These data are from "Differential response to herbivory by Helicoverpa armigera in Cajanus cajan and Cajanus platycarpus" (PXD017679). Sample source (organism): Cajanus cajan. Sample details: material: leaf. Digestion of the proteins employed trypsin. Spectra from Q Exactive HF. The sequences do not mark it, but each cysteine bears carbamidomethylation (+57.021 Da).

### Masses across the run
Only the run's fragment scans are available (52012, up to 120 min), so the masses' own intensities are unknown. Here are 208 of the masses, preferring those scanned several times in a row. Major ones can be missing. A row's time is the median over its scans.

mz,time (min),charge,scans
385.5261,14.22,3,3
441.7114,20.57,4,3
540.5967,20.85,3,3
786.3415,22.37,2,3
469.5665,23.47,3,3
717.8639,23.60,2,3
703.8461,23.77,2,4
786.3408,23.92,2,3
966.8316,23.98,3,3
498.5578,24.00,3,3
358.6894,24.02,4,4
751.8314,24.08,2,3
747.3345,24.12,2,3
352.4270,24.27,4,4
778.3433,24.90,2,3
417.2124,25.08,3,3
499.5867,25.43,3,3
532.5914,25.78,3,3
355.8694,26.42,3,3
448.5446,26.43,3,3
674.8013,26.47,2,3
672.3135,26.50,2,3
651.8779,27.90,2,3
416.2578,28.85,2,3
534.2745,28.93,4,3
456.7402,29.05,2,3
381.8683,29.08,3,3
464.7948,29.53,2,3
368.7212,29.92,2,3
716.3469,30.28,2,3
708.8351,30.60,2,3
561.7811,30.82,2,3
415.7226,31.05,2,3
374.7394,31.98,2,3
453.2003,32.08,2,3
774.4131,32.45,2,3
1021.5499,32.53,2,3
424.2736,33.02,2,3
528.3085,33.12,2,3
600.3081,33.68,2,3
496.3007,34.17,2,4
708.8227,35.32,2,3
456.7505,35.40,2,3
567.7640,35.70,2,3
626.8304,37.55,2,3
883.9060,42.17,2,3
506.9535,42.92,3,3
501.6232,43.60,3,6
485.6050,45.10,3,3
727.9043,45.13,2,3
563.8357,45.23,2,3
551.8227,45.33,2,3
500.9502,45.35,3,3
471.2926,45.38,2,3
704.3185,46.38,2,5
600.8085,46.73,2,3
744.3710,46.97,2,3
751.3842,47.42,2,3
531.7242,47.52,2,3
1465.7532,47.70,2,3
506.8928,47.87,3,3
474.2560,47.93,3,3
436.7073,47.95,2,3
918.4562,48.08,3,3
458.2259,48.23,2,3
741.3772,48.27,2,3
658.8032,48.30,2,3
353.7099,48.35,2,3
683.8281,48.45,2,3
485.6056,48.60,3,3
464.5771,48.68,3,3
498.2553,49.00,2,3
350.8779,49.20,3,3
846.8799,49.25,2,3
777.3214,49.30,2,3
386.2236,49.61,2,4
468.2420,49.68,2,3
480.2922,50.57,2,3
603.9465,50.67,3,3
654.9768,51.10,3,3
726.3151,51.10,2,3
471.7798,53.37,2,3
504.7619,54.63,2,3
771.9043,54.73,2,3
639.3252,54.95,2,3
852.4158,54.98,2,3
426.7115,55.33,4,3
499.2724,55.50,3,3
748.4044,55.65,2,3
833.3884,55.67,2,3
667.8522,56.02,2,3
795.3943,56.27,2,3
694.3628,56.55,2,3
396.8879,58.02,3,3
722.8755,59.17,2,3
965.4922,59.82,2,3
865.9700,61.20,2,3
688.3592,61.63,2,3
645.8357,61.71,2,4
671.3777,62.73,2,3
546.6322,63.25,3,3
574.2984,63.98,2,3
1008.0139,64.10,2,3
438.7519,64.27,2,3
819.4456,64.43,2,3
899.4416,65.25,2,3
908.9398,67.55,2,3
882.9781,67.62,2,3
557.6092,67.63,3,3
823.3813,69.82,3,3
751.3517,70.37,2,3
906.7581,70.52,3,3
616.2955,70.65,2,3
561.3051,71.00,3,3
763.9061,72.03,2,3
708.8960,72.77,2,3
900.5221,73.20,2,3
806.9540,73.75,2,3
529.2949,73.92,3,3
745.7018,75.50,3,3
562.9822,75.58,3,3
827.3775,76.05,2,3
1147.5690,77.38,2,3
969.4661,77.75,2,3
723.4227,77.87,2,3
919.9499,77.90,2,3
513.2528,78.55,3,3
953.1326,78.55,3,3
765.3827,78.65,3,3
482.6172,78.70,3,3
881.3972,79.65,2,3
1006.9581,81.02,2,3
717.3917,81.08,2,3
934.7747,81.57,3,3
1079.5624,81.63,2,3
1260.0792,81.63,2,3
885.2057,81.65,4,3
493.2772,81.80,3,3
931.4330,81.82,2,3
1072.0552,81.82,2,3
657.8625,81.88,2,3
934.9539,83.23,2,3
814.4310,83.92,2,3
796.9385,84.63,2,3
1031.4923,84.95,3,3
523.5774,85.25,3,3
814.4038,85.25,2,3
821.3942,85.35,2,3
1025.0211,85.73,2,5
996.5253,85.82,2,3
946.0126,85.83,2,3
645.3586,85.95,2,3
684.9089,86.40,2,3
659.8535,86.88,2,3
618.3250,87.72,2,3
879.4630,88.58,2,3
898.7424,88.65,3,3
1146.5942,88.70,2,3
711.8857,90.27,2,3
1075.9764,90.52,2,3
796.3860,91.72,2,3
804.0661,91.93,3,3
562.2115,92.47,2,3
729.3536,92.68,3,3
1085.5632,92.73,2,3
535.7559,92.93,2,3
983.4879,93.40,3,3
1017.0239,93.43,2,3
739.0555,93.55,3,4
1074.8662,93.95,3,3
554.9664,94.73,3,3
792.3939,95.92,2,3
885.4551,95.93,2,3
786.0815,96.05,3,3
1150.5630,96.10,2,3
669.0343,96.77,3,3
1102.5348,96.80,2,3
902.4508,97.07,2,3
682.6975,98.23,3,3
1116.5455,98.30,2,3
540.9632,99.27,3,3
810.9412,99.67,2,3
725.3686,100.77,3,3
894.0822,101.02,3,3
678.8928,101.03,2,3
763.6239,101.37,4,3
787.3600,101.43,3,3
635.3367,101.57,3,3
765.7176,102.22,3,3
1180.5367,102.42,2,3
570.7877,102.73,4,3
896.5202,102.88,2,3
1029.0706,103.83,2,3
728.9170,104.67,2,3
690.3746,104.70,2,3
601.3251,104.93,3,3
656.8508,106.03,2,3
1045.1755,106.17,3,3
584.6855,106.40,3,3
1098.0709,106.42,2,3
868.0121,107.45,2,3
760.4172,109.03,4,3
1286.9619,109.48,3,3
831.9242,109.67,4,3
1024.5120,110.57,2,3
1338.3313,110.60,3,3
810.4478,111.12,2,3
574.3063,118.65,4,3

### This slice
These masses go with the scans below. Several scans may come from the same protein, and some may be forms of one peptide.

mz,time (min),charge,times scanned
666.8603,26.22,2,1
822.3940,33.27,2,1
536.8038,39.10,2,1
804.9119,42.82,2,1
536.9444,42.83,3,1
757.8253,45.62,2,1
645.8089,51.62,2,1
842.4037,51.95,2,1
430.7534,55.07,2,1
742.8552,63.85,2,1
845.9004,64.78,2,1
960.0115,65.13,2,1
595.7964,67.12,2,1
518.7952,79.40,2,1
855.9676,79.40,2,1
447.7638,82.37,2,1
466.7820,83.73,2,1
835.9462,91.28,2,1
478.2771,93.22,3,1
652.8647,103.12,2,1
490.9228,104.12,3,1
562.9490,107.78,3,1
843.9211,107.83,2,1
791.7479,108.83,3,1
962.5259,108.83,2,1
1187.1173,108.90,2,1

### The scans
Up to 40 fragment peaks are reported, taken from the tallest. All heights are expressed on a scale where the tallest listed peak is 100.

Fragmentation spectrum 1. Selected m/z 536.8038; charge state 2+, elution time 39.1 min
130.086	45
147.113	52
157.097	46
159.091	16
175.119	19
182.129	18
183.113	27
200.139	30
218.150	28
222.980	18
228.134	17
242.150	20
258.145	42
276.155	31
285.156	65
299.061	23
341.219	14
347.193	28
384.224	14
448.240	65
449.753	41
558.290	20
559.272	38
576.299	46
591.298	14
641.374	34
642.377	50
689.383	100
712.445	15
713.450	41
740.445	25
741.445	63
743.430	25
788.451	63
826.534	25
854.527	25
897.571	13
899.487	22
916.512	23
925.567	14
Leading candidate: GVQVIQTAEK - 99%
Protein: Programmed cell death protein 4 (KK1_011563, A0A151TE45)
Peak identities: 130.086 is y1-17, 147.113 is y1, 157.097 is b2, 200.139 is internal VQ-28, 228.134 is internal VQ, 242.150 is internal IQ, 258.145 is y2-18, 276.155 is y2, 285.156 is b3, 341.219 is internal QVI, 347.193 is y3, 384.224 is b4, 448.240 is y4, 449.753 is y8-18(2+), 558.290 is y5-18, 559.272 is y5-17, 576.299 is y5, 689.383 is y6, 788.451 is y7, 899.487 is y8-17, 916.512 is y8

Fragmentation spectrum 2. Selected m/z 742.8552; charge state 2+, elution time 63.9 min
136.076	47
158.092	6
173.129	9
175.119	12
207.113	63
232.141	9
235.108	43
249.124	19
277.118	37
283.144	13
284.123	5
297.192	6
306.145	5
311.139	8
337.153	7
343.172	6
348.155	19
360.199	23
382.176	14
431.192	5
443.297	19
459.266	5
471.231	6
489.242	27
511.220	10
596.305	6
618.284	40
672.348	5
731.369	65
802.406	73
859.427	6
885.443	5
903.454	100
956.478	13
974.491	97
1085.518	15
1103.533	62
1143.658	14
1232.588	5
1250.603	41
Leading candidate: AYFEATALEEQGR - 99%
Protein: S-methyl-5-thioribose kinase (KK1_033383, A0A151RRC9)
Peak identities: 136.076 is imm. Y, 158.092 is y1-17, 175.119 is y1, 207.113 is a2, 232.141 is y2, 235.108 is b2, 249.124 is internal FE-28, 277.118 is internal FE, 283.144 is internal YF-28, 311.139 is internal YF, 343.172 is y3-17, 348.155 is internal FEA, 360.199 is y3, 382.176 is b3, 471.231 is y4-18, 489.242 is y4, 511.220 is b4, 618.284 is y5, 731.369 is y6, 802.406 is y7, 885.443 is y8-18, 903.454 is y8, 956.478 is y9-18, 974.491 is y9, 1085.518 is y10-18, 1103.533 is y10, 1232.588 is y11-18, 1250.603 is y11

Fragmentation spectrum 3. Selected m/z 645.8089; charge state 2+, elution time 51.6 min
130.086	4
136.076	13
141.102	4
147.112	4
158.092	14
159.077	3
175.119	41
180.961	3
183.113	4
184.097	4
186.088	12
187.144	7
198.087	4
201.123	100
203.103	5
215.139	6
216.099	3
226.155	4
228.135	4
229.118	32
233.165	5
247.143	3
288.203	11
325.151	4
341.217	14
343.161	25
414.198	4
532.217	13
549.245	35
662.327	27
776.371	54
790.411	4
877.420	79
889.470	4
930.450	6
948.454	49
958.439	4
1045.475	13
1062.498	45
Leading candidate: DLNATNINMER - 99%
Protein: Universal stress protein A-like protein (KK1_002567, A0A151SNK3)
Peak identities: 158.092 is y1-17, 175.119 is y1, 186.088 is internal NA, 198.087 is internal TN-18, 201.123 is a2, 216.099 is internal TN, 228.135 is internal LN, 229.118 is b2, 325.151 is b3-18, 343.161 is b3, 414.198 is b4, 532.217 is y4-17, 549.245 is y4, 662.327 is y5, 776.371 is y6, 877.420 is y7, 930.450 is y8-18, 948.454 is y8, 1045.475 is y9-17, 1062.498 is y9

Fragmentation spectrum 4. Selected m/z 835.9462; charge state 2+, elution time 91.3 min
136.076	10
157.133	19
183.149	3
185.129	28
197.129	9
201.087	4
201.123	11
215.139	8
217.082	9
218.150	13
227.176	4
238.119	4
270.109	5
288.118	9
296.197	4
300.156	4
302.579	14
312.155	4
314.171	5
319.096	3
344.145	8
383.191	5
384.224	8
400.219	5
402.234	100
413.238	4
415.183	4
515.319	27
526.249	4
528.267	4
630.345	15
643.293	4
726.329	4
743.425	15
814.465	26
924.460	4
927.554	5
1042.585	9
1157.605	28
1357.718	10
Leading candidate: LAESLDDLALDIPSAK - 99%
Protein: Programmed cell death protein 4 (KK1_011563, A0A151TE45)
Peak identities: 157.133 is a2, 185.129 is b2, 201.087 is internal AE, 201.123 is y2-17, 217.082 is internal ES, 218.150 is y2, 270.109 is internal AES-18, 288.118 is internal AES, 300.156 is internal DLA, 314.171 is b3, 344.145 is internal LDD, 383.191 is b4-18, 384.224 is y4-18, 402.234 is y4, 413.238 is internal DLAL, 415.183 is internal DDLA, 515.319 is y5, 630.345 is y6, 726.329 is b7-18, 743.425 is y7, 814.465 is y8, 927.554 is y9, 1042.585 is y10, 1157.605 is y11, 1357.718 is y13

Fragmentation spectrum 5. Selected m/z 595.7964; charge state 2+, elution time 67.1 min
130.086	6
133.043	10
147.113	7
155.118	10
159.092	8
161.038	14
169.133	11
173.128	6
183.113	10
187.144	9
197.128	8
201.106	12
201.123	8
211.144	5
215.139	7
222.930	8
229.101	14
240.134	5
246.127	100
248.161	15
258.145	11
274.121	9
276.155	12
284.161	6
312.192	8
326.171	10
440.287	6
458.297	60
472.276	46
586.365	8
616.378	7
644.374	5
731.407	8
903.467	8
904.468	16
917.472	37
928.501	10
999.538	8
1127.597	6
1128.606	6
Leading candidate: CIGESWPLTK - 99%
Protein: S-methyl-5-thioribose kinase (KK1_033383, A0A151RRC9)
Peak identities: 130.086 is y1-17, 133.043 is a1, 147.113 is y1, 159.092 is imm. W, 187.144 is internal LT-28, 197.128 is internal LT-18, 211.144 is internal PL, 215.139 is internal LT, 246.127 is a2, 248.161 is y2, 274.121 is b2, 312.192 is internal PLT, 440.287 is y4-18, 458.297 is y4, 644.374 is y5, 731.407 is y6, 917.472 is y8

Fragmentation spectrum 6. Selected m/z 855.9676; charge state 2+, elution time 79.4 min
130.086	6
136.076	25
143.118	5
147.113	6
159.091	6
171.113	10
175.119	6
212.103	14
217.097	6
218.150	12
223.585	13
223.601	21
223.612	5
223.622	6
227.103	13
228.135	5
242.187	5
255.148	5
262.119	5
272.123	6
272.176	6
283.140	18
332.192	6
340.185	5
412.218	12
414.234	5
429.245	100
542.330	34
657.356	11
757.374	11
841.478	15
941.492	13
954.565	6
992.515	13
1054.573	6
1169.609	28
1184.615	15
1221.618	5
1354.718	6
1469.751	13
Leading candidate: IKDGLDDLALDIPNAK - 99%
Protein: Programmed cell death protein 4 (KK1_011563, A0A151TE45)
Peak identities: 130.086 is y1-17, 143.118 is internal GL-28, 147.113 is y1, 171.113 is internal GL, 212.103 is internal PN, 218.150 is y2, 242.187 is b2, 283.140 is internal PNA, 332.192 is y3, 340.185 is b3-17, 412.218 is y4-17, 414.234 is b4, 429.245 is y4, 542.330 is y5, 657.356 is y6, 757.374 is b7, 841.478 is y8, 941.492 is b9, 954.565 is y9, 1054.573 is b10, 1169.609 is b11, 1184.615 is y11, 1354.718 is y13, 1469.751 is y14

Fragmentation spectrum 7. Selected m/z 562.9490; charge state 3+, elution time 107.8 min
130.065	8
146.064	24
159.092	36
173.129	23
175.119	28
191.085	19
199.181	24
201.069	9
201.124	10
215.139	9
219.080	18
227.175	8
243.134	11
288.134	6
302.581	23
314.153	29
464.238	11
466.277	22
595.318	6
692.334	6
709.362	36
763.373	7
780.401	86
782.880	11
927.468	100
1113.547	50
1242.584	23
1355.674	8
Leading candidate: MSLLEWFANEYKR - 99%
Protein: Eukaryotic peptide chain release factor subunit 1-1 (KK1_016177, A0A151T3R0)
Peak identities: 159.092 is imm. W, 173.129 is internal SL-28, 175.119 is y1, 191.085 is a2, 199.181 is internal LL-28, 201.069 is b2-18, 201.124 is internal SL, 215.139 is internal LE-28, 219.080 is b2, 227.175 is internal LL, 243.134 is internal LE, 314.153 is b3-18, 464.238 is y7(2+), 466.277 is y3, 595.318 is y4, 692.334 is y5-17, 709.362 is y5, 763.373 is y6-17, 780.401 is y6, 927.468 is y7, 1113.547 is y8, 1242.584 is y9, 1355.674 is y10

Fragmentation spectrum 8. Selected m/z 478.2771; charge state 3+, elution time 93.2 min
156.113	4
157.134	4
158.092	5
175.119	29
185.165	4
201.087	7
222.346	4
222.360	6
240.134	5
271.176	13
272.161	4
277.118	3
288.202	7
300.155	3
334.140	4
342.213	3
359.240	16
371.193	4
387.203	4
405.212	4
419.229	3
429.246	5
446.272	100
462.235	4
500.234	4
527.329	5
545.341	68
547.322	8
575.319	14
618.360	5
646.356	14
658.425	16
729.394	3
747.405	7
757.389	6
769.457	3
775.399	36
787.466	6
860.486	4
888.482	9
Leading candidate: KFEGIAEIVSAIR - 99%
Protein: S-methyl-5-thioribose kinase (KK1_033383, A0A151RRC9)
Peak identities: 158.092 is y1-17, 175.119 is y1, 201.087 is internal AE, 271.176 is y2-17, 272.161 is internal SAI, 277.118 is internal FE, 288.202 is y2, 300.155 is internal EGI, 334.140 is internal FEG, 342.213 is y3-17, 359.240 is y3, 371.193 is internal EGIA, 387.203 is b3-18, 405.212 is b3, 429.246 is y4-17, 446.272 is y4, 462.235 is b4, 527.329 is y5-18, 545.341 is y5, 547.322 is a5, 575.319 is b5, 618.360 is a6, 646.356 is b6, 658.425 is y6, 747.405 is a7, 757.389 is b7-18, 769.457 is y7-18, 775.399 is b7, 787.466 is y7, 860.486 is a8, 888.482 is b8

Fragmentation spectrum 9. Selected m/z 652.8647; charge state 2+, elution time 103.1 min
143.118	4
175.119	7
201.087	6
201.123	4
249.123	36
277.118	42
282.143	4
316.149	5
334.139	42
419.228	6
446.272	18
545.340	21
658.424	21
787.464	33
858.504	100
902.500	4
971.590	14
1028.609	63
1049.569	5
Against scan 8, the neutral mass is about 128.09 Da lighter. Shared peaks include scan 8's y1, y4, y5, y6 and y7. Moved by the same mass: that scan's b3 to 277.118 (b2 here), b4 to 334.139 (b3 here).
Leading candidate: FEGIAEIVSAIR - 99%
Protein: S-methyl-5-thioribose kinase (KK1_033383, A0A151RRC9)
Peak identities: 175.119 is y1, 201.087 is internal AE, 249.123 is a2, 277.118 is b2, 334.139 is b3, 446.272 is y4, 545.340 is y5, 658.424 is y6, 787.464 is y7, 858.504 is y8, 971.590 is y9, 1028.609 is y10

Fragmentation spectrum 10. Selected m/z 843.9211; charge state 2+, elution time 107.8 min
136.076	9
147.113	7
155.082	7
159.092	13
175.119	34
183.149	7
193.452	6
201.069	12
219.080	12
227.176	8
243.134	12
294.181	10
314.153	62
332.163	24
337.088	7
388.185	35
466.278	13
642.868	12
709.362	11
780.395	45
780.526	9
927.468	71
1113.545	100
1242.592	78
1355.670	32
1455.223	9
The same neutral mass as scan 7, in a different charge state and at about the same time. Recurring here: that scan's y1, y3, y5, y6, y7, y8, y9 and y10.
Leading candidate: MSLLEWFANEYKR - 99%
Protein: Eukaryotic peptide chain release factor subunit 1-1 (KK1_016177, A0A151T3R0)
Peak identities: 136.076 is imm. Y, 159.092 is imm. W, 175.119 is y1, 201.069 is b2-18, 219.080 is b2, 227.176 is internal LL, 243.134 is internal LE, 314.153 is b3-18, 332.163 is b3, 466.278 is y3, 709.362 is y5, 780.395 is y6, 927.468 is y7, 1113.545 is y8, 1242.592 is y9, 1355.670 is y10

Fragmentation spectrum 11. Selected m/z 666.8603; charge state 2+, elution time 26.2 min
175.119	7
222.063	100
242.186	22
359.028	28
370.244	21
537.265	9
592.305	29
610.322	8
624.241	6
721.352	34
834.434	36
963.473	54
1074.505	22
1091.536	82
Leading candidate: LKQELESTTQR - 99%
Protein: Conserved oligomeric Golgi complex subunit 6 (KK1_012819, A0A151THM4)
Peak identities: 175.119 is y1, 242.186 is b2, 370.244 is b3, 537.265 is y9-18(2+), 592.305 is y5, 610.322 is y10(2+), 721.352 is y6, 834.434 is y7, 963.473 is y8, 1074.505 is y9-17, 1091.536 is y9

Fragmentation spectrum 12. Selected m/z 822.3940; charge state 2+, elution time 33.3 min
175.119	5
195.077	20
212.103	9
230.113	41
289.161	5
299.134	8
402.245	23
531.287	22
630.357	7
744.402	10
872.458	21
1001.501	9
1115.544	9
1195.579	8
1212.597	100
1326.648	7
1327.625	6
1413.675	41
Leading candidate: no confident match

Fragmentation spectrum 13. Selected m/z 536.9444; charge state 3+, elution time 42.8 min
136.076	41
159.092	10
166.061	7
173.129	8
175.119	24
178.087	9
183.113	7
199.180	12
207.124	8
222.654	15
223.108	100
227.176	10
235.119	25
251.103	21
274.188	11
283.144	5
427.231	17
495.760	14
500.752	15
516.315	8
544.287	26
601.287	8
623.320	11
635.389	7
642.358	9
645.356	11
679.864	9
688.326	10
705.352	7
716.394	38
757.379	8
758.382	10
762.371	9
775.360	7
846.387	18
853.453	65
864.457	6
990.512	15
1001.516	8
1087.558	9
Leading candidate: SYLSAPHHAELVER - 99%
Protein: Programmed cell death protein 4 (KK1_011563, A0A151TE45)
Peak identities: 136.076 is imm. Y, 175.119 is y1, 207.124 is internal PH-28, 223.108 is a2, 235.119 is internal PH, 251.103 is b2, 427.231 is y7(2+), 495.760 is y8(2+), 516.315 is y4, 544.287 is y9(2+), 623.320 is y11(2+), 645.356 is y5, 679.864 is y12(2+), 716.394 is y6, 853.453 is y7, 990.512 is y8, 1087.558 is y9

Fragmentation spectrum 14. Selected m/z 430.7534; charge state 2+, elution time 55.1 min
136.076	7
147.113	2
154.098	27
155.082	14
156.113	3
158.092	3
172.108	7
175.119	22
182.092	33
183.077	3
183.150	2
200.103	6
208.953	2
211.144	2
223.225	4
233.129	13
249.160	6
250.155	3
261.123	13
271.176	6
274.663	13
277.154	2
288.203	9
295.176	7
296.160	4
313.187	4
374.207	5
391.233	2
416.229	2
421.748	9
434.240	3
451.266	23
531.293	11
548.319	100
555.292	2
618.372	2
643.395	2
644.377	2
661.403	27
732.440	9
Leading candidate: QALPYIR - 99%
Protein: S-methyl-5-thioribose kinase (KK1_033383, A0A151RRC9)
Peak identities: 136.076 is imm. Y, 158.092 is y1-17, 172.108 is a2, 175.119 is y1, 182.092 is b2-18, 183.077 is b2-17, 183.150 is internal LP-28, 200.103 is b2, 211.144 is internal LP, 233.129 is internal PY-28, 249.160 is internal YI-28, 261.123 is internal PY, 271.176 is y2-17, 274.663 is y4(2+), 277.154 is internal YI, 288.203 is y2, 295.176 is b3-18, 296.160 is b3-17, 313.187 is b3, 374.207 is internal LPY, 421.748 is precursor-18(2+), 434.240 is y3-17, 451.266 is y3, 531.293 is y4-17, 548.319 is y4, 555.292 is b5-18, 644.377 is y5-17, 661.403 is y5, 732.440 is y6

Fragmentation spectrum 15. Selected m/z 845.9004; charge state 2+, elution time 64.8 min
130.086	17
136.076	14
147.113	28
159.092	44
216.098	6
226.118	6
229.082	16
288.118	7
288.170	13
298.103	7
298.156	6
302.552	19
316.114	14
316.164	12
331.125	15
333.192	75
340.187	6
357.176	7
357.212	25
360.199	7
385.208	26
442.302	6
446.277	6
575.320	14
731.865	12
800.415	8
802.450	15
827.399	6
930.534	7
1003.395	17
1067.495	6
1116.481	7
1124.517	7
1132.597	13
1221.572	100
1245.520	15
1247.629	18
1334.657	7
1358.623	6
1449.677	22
Leading candidate: [+42.0106]-ADSQDSDKNIEIWK - 99%
Protein: a variant or close relative of Eukaryotic peptide chain release factor subunit 1-1 (KK1_016177, A0A151T3R0)
Peak identities: 130.086 is y1-17, 147.113 is y1, 159.092 is imm. W, 216.098 is internal SQ, 229.082 is b2, 288.118 is a3, 298.103 is b3-18, 316.114 is b3, 316.164 is y2-17, 331.125 is internal DSQ, 333.192 is y2, 357.176 is internal NIE, 446.277 is y3, 575.320 is y4, 731.865 is y12(2+), 802.450 is y6, 930.534 is y7, 1003.395 is b9, 1116.481 is b10, 1132.597 is y9, 1245.520 is b11, 1247.629 is y10, 1358.623 is b12

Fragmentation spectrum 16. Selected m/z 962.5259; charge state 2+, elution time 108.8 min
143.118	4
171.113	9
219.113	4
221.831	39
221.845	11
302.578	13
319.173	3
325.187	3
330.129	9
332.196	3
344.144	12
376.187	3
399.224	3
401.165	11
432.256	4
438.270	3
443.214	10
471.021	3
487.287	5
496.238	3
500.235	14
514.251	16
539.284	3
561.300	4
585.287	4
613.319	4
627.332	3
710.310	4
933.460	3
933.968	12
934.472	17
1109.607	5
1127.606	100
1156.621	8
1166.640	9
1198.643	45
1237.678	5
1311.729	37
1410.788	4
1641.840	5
Leading candidate: AVIDDVLAPLNLEEIGSR - 99%
Protein: Programmed cell death protein 4 (KK1_011563, A0A151TE45)
Peak identities: 143.118 is a2, 171.113 is b2, 319.173 is y3, 325.187 is internal PLN, 330.129 is internal DDV, 344.144 is internal IDD, 399.224 is b4, 432.256 is y4, 438.270 is internal PLNL, 443.214 is internal VIDD, 496.238 is b5-18, 514.251 is b5, 561.300 is y5, 613.319 is b6, 1127.606 is y10, 1198.643 is y11, 1311.729 is y12, 1410.788 is y13

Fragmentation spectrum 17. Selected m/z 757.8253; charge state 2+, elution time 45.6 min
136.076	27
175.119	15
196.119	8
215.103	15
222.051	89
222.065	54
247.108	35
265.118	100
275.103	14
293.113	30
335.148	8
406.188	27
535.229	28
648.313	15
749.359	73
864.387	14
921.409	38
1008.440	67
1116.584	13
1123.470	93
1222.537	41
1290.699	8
Leading candidate: EYVDSGDTLEACR - 99%
Protein: Programmed cell death protein 4 (KK1_011563, A0A151TE45)
Peak identities: 136.076 is imm. Y, 175.119 is y1, 215.103 is internal VD, 265.118 is a2, 275.103 is b2-18, 293.113 is b2, 335.148 is y2, 406.188 is y3, 535.229 is y4, 648.313 is y5, 749.359 is y6, 864.387 is y7, 921.409 is y8, 1008.440 is y9, 1123.470 is y10, 1222.537 is y11

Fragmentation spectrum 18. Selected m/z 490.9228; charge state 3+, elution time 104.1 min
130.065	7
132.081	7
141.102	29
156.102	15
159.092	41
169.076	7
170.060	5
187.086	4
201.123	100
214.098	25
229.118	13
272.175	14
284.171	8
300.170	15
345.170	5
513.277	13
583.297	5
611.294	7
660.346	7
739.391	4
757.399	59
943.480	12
Leading candidate: DIIWWPFTQHK - 99%
Protein: Adenosylmethionine-8-amino-7-oxononanoate aminotransferase (KK1_003709, A0A151SRJ6)
Peak identities: 159.092 is imm. W, 201.123 is a2, 229.118 is b2, 272.175 is internal IW-28, 284.171 is y2, 300.170 is internal IW, 513.277 is y4, 611.294 is internal PFTQH, 660.346 is y5, 739.391 is y6-18, 757.399 is y6, 943.480 is y7

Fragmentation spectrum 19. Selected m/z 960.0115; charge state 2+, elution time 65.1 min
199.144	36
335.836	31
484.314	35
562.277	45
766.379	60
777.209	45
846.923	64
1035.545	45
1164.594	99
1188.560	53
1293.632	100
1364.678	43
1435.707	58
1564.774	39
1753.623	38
Leading candidate: LLKEAAEEGLVSSSQMVK - 90%
Protein: Programmed cell death protein 4 (KK1_011563, A0A151TE45)
Peak identities: 484.314 is b4, 766.379 is y7, 846.923 is y16(2+), 1035.545 is y10, 1164.594 is y11, 1293.632 is y12, 1364.678 is y13, 1435.707 is y14, 1564.774 is y15

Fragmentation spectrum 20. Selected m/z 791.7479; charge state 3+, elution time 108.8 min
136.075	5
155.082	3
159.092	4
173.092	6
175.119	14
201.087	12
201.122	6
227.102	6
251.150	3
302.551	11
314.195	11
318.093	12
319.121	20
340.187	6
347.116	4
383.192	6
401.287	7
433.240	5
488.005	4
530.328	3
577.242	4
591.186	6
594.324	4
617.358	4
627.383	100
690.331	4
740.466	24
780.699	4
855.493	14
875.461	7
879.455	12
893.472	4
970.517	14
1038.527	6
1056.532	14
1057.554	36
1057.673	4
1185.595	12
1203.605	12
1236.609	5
Leading candidate: EAVTIIHEYFLSDDIPELIR - 99%
Protein: Programmed cell death protein 4 (KK1_011563, A0A151TE45)
Peak identities: 136.075 is imm. Y, 173.092 is a2, 175.119 is y1, 201.087 is b2, 201.122 is internal VT, 227.102 is internal PE, 251.150 is internal IH, 314.195 is y5(2+), 318.093 is internal SDD, 340.187 is internal IPE, 383.192 is b4-18, 401.287 is y3, 530.328 is y4, 577.242 is internal HEYF, 740.466 is y6, 855.493 is y7, 875.461 is b8-18, 893.472 is b8, 970.517 is y8, 1038.527 is b9-18, 1056.532 is b9, 1057.554 is y9, 1185.595 is b10-18, 1203.605 is b10

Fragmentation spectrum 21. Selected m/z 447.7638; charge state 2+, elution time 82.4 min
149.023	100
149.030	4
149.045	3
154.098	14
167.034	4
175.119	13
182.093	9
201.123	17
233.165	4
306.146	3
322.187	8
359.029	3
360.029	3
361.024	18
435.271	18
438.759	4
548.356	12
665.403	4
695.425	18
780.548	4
Leading candidate: QAFILFR - 99%
Protein: Carboxypeptidase (KK1_007398, A0A151U5Z9)
Peak identities: 175.119 is y1, 182.093 is b2-18, 322.187 is y2, 435.271 is y3, 438.759 is precursor-18(2+), 548.356 is y4, 695.425 is y5

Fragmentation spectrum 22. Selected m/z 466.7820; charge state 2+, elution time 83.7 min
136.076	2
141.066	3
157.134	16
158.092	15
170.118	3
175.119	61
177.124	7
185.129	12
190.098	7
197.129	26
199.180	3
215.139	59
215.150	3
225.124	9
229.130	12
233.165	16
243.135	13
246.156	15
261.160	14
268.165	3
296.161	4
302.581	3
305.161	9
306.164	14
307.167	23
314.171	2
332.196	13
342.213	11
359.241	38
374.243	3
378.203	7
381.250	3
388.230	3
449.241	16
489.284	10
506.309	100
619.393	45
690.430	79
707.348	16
Leading candidate: ELALFLAR - 99%
Protein: Programmed cell death protein 4 (KK1_011563, A0A151TE45)
Peak identities: 157.134 is internal LA-28, 158.092 is y1-17, 175.119 is y1, 185.129 is internal LA, 215.139 is a2, 225.124 is b2-18, 229.130 is y2-17, 233.165 is internal LF-28, 243.135 is b2, 246.156 is y2, 261.160 is internal LF, 296.161 is b3-18, 314.171 is b3, 332.196 is internal ALF, 342.213 is y3-17, 359.241 is y3, 374.243 is internal LFL, 489.284 is y4-17, 506.309 is y4, 619.393 is y5, 690.430 is y6

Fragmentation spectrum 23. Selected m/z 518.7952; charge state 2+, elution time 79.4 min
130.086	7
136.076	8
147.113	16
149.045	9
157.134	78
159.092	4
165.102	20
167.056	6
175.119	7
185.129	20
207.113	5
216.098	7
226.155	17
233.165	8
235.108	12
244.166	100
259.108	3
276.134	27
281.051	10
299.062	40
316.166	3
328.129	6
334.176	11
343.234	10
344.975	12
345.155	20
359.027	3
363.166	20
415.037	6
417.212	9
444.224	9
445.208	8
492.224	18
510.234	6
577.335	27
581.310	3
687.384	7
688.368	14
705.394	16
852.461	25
Leading candidate: ALFQSFVPK - 99%
Protein: Programmed cell death protein 4 (KK1_011563, A0A151TE45)
Peak identities: 130.086 is y1-17, 147.113 is y1, 157.134 is a2, 185.129 is b2, 207.113 is internal SF-28, 216.098 is internal QS, 226.155 is y2-18, 235.108 is internal SF, 244.166 is y2, 276.134 is internal FQ, 316.166 is internal SFV-18, 334.176 is internal SFV, 343.234 is y3, 345.155 is internal FQS-18, 363.166 is internal FQS, 510.234 is internal FQSF, 577.335 is y5, 687.384 is y6-18, 688.368 is y6-17, 705.394 is y6, 852.461 is y7

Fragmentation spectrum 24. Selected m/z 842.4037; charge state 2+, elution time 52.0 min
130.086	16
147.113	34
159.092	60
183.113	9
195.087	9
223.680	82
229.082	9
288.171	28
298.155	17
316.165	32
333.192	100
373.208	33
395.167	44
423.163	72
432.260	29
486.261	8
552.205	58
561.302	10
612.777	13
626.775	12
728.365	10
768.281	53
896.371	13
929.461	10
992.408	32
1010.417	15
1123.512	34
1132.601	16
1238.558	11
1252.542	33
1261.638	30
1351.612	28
Leading candidate: [+42.0106]-ADGHETDKNIEVWK - 99%
Protein: Eukaryotic peptide chain release factor subunit 1-1 (KK1_016177, A0A151T3R0)
Peak identities: 130.086 is y1-17, 147.113 is y1, 159.092 is imm. W, 195.087 is internal GH, 229.082 is b2, 316.165 is y2-17, 333.192 is y2, 395.167 is a4, 423.163 is b4, 432.260 is y3, 552.205 is b5, 561.302 is y4, 626.775 is b11(2+), 728.365 is y12(2+), 768.281 is b7, 896.371 is b8, 992.408 is b9-18, 1010.417 is b9, 1132.601 is y9, 1252.542 is b11, 1261.638 is y10, 1351.612 is b12

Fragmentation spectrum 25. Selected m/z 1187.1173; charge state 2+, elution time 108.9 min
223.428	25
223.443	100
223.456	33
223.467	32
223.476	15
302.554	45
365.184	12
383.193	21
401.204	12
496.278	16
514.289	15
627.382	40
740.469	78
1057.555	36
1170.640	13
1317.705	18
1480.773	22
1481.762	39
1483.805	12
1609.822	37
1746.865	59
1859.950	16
Leading candidate: EAVTIIHEYFLSDDIPELIR - 99%
Protein: Programmed cell death protein 4 (KK1_011563, A0A151TE45)
Peak identities: 383.193 is b4-18, 401.204 is b4, 496.278 is b5-18, 514.289 is b5, 740.469 is y6, 1057.555 is y9, 1170.640 is y10, 1317.705 is y11, 1480.773 is y12, 1609.822 is y13, 1746.865 is b15, 1859.950 is y15

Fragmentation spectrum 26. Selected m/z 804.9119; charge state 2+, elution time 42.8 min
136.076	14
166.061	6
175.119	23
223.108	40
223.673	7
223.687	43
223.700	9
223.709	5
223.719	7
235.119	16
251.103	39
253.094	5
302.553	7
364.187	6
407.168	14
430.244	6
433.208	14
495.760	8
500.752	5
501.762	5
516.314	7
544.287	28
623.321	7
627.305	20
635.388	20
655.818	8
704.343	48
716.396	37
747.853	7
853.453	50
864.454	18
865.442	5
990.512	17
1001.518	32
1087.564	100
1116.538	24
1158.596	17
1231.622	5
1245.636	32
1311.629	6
The same neutral mass as scan 13, at another charge and at about the same time. Recurring here: that scan's y4, y6, y7, y8, y8(2+), y9, y9(2+) and y11(2+).
Leading candidate: SYLSAPHHAELVER - 99%
Protein: Programmed cell death protein 4 (KK1_011563, A0A151TE45)
Peak identities: 136.076 is imm. Y, 175.119 is y1, 223.108 is a2, 235.119 is internal PH, 251.103 is b2, 364.187 is b3, 433.208 is b4-18, 495.760 is y8(2+), 516.314 is y4, 544.287 is y9(2+), 623.321 is y11(2+), 716.396 is y6, 853.453 is y7, 990.512 is y8, 1087.564 is y9, 1158.596 is y10, 1245.636 is y11

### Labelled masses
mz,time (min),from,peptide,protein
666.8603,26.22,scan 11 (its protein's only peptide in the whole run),LKQELESTTQR,Conserved oligomeric Golgi complex subunit 6 (A0A151THM4) (rests on one peptide)
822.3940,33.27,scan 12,no label,-
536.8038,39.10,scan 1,GVQVIQTAEK,Programmed cell death protein 4 (A0A151TE45)
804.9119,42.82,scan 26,SYLSAPHHAELVER,Programmed cell death protein 4 (A0A151TE45)
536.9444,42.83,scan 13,SYLSAPHHAELVER,Programmed cell death protein 4 (A0A151TE45)
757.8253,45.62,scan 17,EYVDSGDTLEACR,Programmed cell death protein 4 (A0A151TE45)
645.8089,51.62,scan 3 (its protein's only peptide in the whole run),DLNATNINMER,Universal stress protein A-like protein (A0A151SNK3) (rests on one peptide)
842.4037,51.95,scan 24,[+42.0106]-ADGHETDKNIEVWK,Eukaryotic peptide chain release factor subunit 1-1 (A0A151T3R0)
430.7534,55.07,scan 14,QALPYIR,S-methyl-5-thioribose kinase (A0A151RRC9)
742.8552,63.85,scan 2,AYFEATALEEQGR,S-methyl-5-thioribose kinase (A0A151RRC9)
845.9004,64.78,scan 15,[+42.0106]-ADSQDSDKNIEIWK,a variant or close relative of Eukaryotic peptide chain release factor subunit 1-1 (A0A151T3R0)
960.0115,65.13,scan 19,LLKEAAEEGLVSSSQMVK,Programmed cell death protein 4 (A0A151TE45)
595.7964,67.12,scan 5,CIGESWPLTK,S-methyl-5-thioribose kinase (A0A151RRC9)
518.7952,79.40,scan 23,ALFQSFVPK,Programmed cell death protein 4 (A0A151TE45)
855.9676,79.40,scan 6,IKDGLDDLALDIPNAK,Programmed cell death protein 4 (A0A151TE45)
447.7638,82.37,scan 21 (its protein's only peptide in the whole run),QAFILFR,Carboxypeptidase (A0A151U5Z9) (rests on one peptide)
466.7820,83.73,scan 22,ELALFLAR,Programmed cell death protein 4 (A0A151TE45)
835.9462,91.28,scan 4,LAESLDDLALDIPSAK,Programmed cell death protein 4 (A0A151TE45)
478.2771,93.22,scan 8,KFEGIAEIVSAIR,S-methyl-5-thioribose kinase (A0A151RRC9)
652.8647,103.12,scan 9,FEGIAEIVSAIR,S-methyl-5-thioribose kinase (A0A151RRC9)
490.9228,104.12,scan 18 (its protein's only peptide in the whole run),DIIWWPFTQHK,Adenosylmethionine-8-amino-7-oxononanoate aminotransferase (A0A151SRJ6) (rests on one peptide)
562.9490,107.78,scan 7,MSLLEWFANEYKR,Eukaryotic peptide chain release factor subunit 1-1 (A0A151T3R0)
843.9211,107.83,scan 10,MSLLEWFANEYKR,Eukaryotic peptide chain release factor subunit 1-1 (A0A151T3R0)
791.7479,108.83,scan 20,EAVTIIHEYFLSDDIPELIR,Programmed cell death protein 4 (A0A151TE45)
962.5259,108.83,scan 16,AVIDDVLAPLNLEEIGSR,Programmed cell death protein 4 (A0A151TE45)
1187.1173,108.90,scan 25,EAVTIIHEYFLSDDIPELIR,Programmed cell death protein 4 (A0A151TE45)

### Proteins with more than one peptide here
- Scans 1, 4, 6, 13, 16, 17, 19, 20, 22, 23, 25 and 26: 10 peptides of Programmed cell death protein 4 (KK1_011563, A0A151TE45). These scans cover residues 250-273, 296-308, 343-360, 365-389, 423-442, 516-541 and 660-675 of its 702 residues.
- Scans 2, 5, 8, 9 and 14: 5 peptides of S-methyl-5-thioribose kinase (KK1_033383, A0A151RRC9). These scans cover residues 74-90, 93-105 and 415-427 of its 429 residues.
- Scans 7, 10, 15 and 24: 3 peptides of Eukaryotic peptide chain release factor subunit 1-1 (KK1_016177, A0A151T3R0) or of its close relatives.